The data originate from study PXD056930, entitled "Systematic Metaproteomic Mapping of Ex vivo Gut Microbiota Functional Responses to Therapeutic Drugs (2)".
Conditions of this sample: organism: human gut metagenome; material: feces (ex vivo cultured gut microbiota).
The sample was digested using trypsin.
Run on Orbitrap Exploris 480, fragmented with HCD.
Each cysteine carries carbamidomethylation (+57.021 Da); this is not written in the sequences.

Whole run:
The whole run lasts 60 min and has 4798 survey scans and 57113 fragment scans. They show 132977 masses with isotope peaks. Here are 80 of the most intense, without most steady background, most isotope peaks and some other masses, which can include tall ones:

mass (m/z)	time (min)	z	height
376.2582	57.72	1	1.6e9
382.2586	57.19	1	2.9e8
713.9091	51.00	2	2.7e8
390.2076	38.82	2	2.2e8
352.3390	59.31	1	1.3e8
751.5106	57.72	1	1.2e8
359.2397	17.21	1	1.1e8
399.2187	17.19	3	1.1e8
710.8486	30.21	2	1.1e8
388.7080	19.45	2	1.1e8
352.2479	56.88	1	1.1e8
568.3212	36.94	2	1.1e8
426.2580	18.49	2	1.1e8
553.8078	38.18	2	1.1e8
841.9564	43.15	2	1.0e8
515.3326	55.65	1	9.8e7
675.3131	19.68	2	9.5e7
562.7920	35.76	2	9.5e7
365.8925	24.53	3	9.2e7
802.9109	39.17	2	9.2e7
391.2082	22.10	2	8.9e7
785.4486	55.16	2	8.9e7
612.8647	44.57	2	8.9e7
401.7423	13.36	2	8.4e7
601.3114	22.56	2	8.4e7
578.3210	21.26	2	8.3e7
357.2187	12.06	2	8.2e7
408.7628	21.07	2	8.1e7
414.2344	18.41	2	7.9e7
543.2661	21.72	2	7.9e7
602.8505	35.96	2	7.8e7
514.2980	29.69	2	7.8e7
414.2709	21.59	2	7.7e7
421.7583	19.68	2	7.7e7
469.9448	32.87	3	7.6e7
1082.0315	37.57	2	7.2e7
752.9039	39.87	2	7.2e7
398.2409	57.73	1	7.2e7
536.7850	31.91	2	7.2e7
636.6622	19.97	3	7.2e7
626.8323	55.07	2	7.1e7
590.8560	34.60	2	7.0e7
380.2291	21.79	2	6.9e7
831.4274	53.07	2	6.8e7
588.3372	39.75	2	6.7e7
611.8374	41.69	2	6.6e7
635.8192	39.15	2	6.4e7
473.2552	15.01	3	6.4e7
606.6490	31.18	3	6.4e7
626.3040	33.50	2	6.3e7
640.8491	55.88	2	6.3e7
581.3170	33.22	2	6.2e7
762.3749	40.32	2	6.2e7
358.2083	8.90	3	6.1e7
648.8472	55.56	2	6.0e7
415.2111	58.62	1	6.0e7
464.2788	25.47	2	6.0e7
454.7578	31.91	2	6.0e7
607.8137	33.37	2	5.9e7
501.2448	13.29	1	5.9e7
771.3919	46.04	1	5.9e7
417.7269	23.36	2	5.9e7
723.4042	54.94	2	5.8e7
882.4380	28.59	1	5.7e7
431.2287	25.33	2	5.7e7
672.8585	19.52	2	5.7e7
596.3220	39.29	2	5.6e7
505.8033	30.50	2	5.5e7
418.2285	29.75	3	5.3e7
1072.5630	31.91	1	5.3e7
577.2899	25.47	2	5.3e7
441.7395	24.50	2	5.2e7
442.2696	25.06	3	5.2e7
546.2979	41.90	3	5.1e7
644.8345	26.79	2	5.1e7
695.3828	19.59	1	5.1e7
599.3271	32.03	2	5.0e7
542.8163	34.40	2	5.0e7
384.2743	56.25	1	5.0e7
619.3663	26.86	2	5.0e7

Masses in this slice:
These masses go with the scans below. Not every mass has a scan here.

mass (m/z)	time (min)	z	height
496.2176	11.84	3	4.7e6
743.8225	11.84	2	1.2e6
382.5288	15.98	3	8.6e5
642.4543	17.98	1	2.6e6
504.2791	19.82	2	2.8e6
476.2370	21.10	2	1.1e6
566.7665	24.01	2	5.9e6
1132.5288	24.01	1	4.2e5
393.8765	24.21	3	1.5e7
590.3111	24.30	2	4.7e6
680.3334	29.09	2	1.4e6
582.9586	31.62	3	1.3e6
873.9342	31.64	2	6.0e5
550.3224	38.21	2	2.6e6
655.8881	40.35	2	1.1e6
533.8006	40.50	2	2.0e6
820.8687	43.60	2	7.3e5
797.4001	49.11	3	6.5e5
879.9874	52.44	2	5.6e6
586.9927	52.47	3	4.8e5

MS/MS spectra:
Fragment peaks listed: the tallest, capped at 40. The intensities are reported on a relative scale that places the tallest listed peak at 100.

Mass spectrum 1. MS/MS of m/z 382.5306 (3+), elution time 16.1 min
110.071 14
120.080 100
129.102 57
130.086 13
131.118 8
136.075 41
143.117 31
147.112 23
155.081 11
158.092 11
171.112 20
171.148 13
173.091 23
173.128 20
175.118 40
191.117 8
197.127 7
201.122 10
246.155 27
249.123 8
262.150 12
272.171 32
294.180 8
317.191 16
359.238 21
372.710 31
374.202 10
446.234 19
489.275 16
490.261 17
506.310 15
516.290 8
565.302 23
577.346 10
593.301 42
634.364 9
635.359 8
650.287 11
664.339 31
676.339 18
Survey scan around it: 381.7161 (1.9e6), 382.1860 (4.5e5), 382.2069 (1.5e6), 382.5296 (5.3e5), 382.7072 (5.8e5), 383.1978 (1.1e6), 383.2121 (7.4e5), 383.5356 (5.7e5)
Fragment annotation: none
Sequences that fit: unassigned

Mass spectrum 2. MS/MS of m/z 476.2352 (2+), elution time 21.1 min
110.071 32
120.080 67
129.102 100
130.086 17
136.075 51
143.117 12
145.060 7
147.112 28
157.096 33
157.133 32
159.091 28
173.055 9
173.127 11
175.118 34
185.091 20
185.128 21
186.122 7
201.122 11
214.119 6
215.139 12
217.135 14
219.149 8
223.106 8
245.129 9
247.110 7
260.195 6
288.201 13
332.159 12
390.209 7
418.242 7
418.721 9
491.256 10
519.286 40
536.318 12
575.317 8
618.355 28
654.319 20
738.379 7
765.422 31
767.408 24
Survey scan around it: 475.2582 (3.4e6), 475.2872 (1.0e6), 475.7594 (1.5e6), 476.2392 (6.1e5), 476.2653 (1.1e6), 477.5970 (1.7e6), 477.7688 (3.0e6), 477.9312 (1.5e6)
Fragment annotation:
147.112	y1
536.318	y4
390.209	y6²⁺
418.721	y7²⁺
173.055	b2
129.102	y1-H2O
130.086	y1-NH3
519.286	y4-NH3
145.060	a2
120.080	imm(F)
159.091	imm(W)
Sequences that fit:
1) DGGWFNKK (0.75)

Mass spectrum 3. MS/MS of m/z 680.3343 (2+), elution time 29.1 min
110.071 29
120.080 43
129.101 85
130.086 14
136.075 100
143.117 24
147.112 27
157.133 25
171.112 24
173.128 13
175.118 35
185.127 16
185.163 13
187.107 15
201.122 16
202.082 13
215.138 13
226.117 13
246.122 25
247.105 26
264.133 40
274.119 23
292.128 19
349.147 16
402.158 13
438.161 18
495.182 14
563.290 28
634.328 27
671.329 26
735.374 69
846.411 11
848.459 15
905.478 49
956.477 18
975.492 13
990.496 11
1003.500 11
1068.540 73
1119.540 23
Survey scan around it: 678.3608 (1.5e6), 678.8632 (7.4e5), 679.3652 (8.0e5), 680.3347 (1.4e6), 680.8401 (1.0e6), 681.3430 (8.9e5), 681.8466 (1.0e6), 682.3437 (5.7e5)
Fragment annotation:
175.118	y1
563.290	y5
634.328	y6
735.374	y7
848.459	y8
905.478	y9
1068.540	y10
292.128	b2
274.119	b2-H2O
438.161	b3-NH3
495.182	b4-NH3
264.133	a2
671.329	precursor-H2O²⁺
143.117	internal-GI-CO
171.112	internal-GI
215.138	internal-IT
226.117	internal-AGP
136.075	imm(Y)
Sequences that fit:
1) QYYGITAGPAYR (0.80)
2) QYYGLTAGPAYR (0.20)
These differ only by I and L, which have the same mass.

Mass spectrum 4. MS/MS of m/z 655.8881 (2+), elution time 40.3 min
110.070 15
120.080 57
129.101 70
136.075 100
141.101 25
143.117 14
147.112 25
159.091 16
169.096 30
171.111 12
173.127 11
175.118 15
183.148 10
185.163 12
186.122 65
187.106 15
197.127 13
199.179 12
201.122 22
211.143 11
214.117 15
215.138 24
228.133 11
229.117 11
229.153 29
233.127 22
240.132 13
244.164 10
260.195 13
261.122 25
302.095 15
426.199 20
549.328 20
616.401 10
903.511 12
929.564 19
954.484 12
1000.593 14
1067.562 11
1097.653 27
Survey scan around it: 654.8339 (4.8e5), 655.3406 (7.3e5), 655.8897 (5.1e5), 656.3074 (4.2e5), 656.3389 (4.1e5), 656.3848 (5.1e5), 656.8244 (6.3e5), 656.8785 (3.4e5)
Fragment annotation:
147.112	y1
260.195	y2
616.401	y6
929.564	y9
1000.593	y10
1097.653	y11
549.328	y11²⁺
214.117	b2
129.101	y1-H2O
186.122	a2
240.132	internal-PAA
Sequences that fit:
1) NVPAAELGSIVIK (0.99)

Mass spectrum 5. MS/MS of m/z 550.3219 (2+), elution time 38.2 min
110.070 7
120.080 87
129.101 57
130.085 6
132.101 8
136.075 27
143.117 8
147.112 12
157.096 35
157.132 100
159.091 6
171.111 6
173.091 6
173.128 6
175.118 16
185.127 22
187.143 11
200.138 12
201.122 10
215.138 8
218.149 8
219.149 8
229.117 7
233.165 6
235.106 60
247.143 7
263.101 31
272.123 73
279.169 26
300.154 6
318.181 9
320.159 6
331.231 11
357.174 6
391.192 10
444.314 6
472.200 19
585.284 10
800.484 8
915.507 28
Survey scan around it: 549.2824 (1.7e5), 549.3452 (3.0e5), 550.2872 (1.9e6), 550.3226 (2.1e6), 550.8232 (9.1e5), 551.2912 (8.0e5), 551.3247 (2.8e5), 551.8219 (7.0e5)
Fragment annotation:
147.112	y1
218.149	y2
331.231	y3
444.314	y4
800.484	y8
915.507	y9
185.127	b2
300.154	b3
357.174	b4
472.200	b5
585.284	b6
129.101	y1-H2O
130.085	y1-NH3
200.138	y2-H2O
201.122	y2-NH3
157.132	a2
Sequences that fit:
1) AIDGDIAILAK (0.50)
2) AIDGDLAILAK (0.50)
These differ only by I and L, which have the same mass.

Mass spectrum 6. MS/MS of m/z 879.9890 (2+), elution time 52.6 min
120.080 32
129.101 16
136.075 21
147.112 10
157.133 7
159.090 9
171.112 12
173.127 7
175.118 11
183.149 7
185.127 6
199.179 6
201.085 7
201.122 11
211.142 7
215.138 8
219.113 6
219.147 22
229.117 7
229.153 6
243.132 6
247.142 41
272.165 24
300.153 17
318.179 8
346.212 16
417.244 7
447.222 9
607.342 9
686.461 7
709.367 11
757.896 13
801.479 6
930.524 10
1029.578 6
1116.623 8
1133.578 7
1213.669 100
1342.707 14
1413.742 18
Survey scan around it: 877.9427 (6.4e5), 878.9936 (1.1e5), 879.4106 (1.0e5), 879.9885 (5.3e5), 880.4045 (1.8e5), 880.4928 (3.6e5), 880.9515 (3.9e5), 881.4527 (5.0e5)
Fragment annotation:
175.118	y1
686.461	y6
801.479	y7
930.524	y8
1029.578	y9
1116.623	y10
1213.669	y11
607.342	y11²⁺
1342.707	y12
1413.742	y13
247.142	b2
346.212	b3
417.244	b4
219.147	a2
157.133	internal-IA-CO
171.112	internal-VA
185.127	internal-IA
201.085	internal-AE
201.122	internal-VE-CO
215.138	internal-TI
229.117	internal-VE
300.153	internal-VAE
318.179	internal-FVA
447.222	internal-FVAE
120.080	imm(F)
Sequences that fit:
1) VFVAEPSVEDTIAILR (0.99)

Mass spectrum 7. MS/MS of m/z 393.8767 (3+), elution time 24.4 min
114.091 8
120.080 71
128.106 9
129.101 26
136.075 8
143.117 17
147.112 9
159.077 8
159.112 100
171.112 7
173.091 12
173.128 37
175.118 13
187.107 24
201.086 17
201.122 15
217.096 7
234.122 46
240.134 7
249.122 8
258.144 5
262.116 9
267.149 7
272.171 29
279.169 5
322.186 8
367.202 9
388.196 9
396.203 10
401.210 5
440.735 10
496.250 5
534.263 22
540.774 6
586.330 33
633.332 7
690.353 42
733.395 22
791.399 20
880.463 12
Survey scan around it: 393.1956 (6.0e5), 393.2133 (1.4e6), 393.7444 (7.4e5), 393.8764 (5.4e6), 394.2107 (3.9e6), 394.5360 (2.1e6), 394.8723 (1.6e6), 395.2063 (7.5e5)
Fragment annotation:
175.118	y1
272.171	y2
401.210	y3
586.330	y5
733.395	y6
367.202	y6²⁺
880.463	y7
440.735	y7²⁺
540.774	y9²⁺
171.112	b2
496.250	y8-H2O²⁺
143.117	a2
388.196	precursor-NH3³⁺
120.080	imm(F)
Sequences that fit:
1) VAEFFGKEPR (0.99)

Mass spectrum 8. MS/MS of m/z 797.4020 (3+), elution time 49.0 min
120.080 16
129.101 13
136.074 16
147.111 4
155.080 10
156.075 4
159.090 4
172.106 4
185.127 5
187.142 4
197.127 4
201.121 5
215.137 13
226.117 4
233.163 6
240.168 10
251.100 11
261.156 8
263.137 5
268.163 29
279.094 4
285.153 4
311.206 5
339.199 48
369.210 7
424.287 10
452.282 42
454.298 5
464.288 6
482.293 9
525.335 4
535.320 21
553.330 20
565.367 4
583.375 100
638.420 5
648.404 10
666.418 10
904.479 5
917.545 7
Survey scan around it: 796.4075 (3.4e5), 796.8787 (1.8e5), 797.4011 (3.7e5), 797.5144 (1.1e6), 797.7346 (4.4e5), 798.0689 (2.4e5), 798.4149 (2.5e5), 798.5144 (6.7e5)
Fragment annotation: none
Sequences that fit: not identified

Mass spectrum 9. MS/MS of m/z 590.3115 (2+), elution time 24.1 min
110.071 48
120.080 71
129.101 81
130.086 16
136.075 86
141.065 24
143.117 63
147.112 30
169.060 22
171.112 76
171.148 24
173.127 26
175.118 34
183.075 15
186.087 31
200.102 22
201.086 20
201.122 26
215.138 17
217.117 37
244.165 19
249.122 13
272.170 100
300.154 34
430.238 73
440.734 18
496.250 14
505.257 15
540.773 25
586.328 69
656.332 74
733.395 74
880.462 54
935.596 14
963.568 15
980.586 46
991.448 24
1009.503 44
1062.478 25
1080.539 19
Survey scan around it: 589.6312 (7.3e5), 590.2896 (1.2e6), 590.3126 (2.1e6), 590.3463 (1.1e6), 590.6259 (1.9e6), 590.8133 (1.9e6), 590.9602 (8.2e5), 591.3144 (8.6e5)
The same neutral mass as scan 7, in a different charge state and at about the same time. Recurring here: scan 7's b2, y1, y2, y5, y6, y7, y7²⁺ and y9²⁺.
Fragment annotation:
175.118	y1
272.170	y2
586.328	y5
733.395	y6
880.462	y7
440.734	y7²⁺
1009.503	y8
505.257	y8²⁺
1080.539	y9
540.773	y9²⁺
171.112	b2
300.154	b3
496.250	y8-H2O²⁺
143.117	a2
183.075	internal-AE-H2O
201.086	internal-AE
120.080	imm(F)
Sequences that fit:
1) VAEFFGKEPR (0.99)
Apparently also in the isolation window: ANSAILHAGYDPEPGTR, charge 3, m/z 590.29; its peaks: b2 186.087, y4 430.238, y6 656.332, y9 991.448, y10 1062.478

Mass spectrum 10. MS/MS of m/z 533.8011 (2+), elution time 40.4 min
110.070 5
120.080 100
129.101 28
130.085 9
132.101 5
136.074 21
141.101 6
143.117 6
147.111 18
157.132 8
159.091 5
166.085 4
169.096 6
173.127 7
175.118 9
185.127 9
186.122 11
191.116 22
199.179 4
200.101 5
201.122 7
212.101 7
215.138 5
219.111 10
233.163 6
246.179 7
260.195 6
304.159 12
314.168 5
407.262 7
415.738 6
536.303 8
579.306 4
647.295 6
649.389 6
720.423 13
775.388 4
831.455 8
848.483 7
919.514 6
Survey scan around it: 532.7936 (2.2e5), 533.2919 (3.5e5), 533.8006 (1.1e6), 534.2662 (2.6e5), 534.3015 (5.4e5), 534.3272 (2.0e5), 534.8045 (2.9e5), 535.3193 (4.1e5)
Fragment annotation:
147.111	y1
260.195	y2
407.262	y3
536.303	y4
649.389	y5
720.423	y6
848.483	y7
919.514	y8
219.111	b2
129.101	y1-H2O
130.085	y1-NH3
831.455	y7-NH3
415.738	y7-H2O²⁺
191.116	a2
157.132	internal-AI-CO
185.127	internal-AI
200.101	internal-AQ
314.168	internal-AIE
120.080	imm(F)
Sequences that fit:
1) FAQAIEFLK (0.99)

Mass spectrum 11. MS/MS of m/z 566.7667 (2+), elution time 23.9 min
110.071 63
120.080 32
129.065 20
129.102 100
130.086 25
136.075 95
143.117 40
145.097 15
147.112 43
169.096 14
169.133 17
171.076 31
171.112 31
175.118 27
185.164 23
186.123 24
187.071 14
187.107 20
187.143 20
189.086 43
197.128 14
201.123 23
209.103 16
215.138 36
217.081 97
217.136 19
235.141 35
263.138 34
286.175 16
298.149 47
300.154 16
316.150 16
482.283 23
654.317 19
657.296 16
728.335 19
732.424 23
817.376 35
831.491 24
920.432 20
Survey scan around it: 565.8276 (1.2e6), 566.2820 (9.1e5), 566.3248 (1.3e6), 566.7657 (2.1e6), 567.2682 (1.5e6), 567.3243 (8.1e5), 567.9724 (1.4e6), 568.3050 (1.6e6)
Fragment annotation:
298.149	y3
263.138	y5²⁺
654.317	y6
817.376	y7
217.081	b2
316.150	b3
189.086	a2
110.071	imm(H)
136.075	imm(Y)
Sequences that fit:
1) TDVYENLHAA (0.99)

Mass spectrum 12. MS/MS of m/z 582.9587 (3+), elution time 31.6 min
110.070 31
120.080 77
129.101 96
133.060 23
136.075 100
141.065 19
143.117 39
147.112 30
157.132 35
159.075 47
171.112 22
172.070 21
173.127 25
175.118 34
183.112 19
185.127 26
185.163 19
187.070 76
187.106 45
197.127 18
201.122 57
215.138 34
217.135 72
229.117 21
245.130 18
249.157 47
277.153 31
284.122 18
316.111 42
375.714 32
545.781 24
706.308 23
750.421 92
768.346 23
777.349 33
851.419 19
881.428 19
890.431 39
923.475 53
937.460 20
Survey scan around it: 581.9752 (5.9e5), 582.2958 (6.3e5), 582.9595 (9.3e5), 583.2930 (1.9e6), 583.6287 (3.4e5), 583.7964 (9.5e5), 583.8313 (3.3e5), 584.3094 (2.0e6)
Fragment annotation:
175.118	y1
750.421	y6
375.714	y6²⁺
187.070	b2
316.111	b3
159.075	a2
110.070	imm(H)
Sequences that fit:
1) GEEVVDGPVDPHDILR (0.90)

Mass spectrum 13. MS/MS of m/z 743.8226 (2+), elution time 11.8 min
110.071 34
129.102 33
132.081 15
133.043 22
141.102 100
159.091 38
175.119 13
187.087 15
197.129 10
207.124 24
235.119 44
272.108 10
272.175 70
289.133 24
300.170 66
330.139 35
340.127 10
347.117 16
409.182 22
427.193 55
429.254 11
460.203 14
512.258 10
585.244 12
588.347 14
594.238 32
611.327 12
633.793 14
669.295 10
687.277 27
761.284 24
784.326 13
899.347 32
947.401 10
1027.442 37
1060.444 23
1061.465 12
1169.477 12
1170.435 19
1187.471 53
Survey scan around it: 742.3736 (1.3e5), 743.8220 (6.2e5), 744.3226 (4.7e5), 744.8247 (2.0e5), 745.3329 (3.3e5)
Fragment annotation:
330.139	y3
427.193	y4
669.295	y6
784.326	y7
899.347	y8
1027.442	y9
1187.471	y10
594.238	y10²⁺
687.277	y11²⁺
300.170	b2
460.203	b3
1060.444	b8
409.182	y4-H2O
1169.477	y10-H2O
1170.435	y10-NH3
585.244	y10-H2O²⁺
272.175	a2
207.124	internal-PH-CO
235.119	internal-PH
289.133	internal-CK
347.117	internal-WC
110.071	imm(H)
133.043	imm(C(cam))
159.091	imm(W)
Sequences that fit:
1) IWCKDDQNPHSS (0.99)

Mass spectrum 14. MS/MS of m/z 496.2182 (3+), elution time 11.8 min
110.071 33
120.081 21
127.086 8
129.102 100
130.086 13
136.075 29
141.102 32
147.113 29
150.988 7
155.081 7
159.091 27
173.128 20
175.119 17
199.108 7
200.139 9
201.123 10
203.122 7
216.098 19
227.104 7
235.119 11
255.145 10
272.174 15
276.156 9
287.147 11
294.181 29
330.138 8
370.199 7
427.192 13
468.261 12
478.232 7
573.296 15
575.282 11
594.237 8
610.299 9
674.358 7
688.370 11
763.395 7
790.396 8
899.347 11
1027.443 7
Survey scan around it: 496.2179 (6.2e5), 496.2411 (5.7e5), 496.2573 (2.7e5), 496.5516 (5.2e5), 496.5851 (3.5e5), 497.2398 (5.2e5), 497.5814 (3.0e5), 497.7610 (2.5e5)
The same neutral mass as scan 13, at another charge and at about the same time. The peaks in common include that scan's y3, y4, y8, y9 and y10²⁺.
Fragment annotation:
330.138	y3
427.192	y4
899.347	y8
1027.443	y9
594.237	y10²⁺
272.174	a2
110.071	imm(H)
159.091	imm(W)
Sequences that fit:
1) IWCKDDQNPHSS (0.90)

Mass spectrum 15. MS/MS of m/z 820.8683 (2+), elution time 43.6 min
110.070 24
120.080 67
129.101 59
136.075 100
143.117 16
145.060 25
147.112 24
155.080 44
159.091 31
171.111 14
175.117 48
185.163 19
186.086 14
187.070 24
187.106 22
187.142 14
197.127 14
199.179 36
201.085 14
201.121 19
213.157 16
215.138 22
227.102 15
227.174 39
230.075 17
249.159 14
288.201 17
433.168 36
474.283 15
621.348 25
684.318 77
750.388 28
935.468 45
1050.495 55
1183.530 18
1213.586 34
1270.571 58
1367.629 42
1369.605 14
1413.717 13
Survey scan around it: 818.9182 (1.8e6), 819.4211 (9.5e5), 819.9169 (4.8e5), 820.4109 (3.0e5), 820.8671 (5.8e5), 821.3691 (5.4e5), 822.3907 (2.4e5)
Fragment annotation:
175.117	y1
288.201	y2
474.283	y3
621.348	y4
750.388	y5
935.468	y7
1050.495	y8
1270.571	y10
1367.629	y11
684.318	y11²⁺
145.060	b2
155.080	internal-PG
186.086	internal-NA
187.070	internal-GE
201.085	internal-AE
227.102	internal-EP
230.075	internal-DN
433.168	internal-PGYD
120.080	imm(F)
136.075	imm(Y)
159.091	imm(W)
Sequences that fit:
1) SGEPGYDNAEFWIR (0.99)

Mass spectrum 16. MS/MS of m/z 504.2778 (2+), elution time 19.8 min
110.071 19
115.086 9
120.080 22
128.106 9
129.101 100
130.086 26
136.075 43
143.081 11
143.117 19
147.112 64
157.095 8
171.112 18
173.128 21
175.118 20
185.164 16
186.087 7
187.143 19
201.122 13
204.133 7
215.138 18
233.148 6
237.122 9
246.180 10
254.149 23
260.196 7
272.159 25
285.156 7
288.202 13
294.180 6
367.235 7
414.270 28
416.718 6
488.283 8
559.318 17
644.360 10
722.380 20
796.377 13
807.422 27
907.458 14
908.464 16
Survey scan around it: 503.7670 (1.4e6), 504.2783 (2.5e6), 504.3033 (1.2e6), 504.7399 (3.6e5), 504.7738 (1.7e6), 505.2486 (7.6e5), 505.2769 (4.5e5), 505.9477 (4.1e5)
Fragment annotation:
147.112	y1
260.196	y2
414.270	y4
272.159	y5²⁺
644.360	y6
807.422	y7
908.464	y8
201.122	b2
129.101	y1-H2O
130.086	y1-NH3
173.128	a2
136.075	imm(Y)
Sequences that fit:
1) VTYTEPGIK (0.90)

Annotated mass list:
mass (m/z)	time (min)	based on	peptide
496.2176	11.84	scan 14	IWCKDDQNPHSS
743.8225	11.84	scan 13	IWCKDDQNPHSS
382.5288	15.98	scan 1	unassigned
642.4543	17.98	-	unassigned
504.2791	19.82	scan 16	VTYTEPGIK
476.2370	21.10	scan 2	DGGWFNKK (uncertain)
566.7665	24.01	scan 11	TDVYENLHAA
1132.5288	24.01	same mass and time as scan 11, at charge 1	TDVYENLHAA
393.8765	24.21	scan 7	VAEFFGKEPR
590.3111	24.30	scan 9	VAEFFGKEPR
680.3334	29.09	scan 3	QYYGITAGPAYR (I or L uncertain)
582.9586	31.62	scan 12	GEEVVDGPVDPHDILR
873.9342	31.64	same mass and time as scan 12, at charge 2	GEEVVDGPVDPHDILR
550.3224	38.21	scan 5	AIDGDIAILAK (I or L uncertain)
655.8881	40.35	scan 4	NVPAAELGSIVIK
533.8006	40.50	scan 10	FAQAIEFLK
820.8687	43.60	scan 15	SGEPGYDNAEFWIR
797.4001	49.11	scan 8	unassigned
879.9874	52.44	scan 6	VFVAEPSVEDTIAILR
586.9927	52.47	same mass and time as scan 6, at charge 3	VFVAEPSVEDTIAILR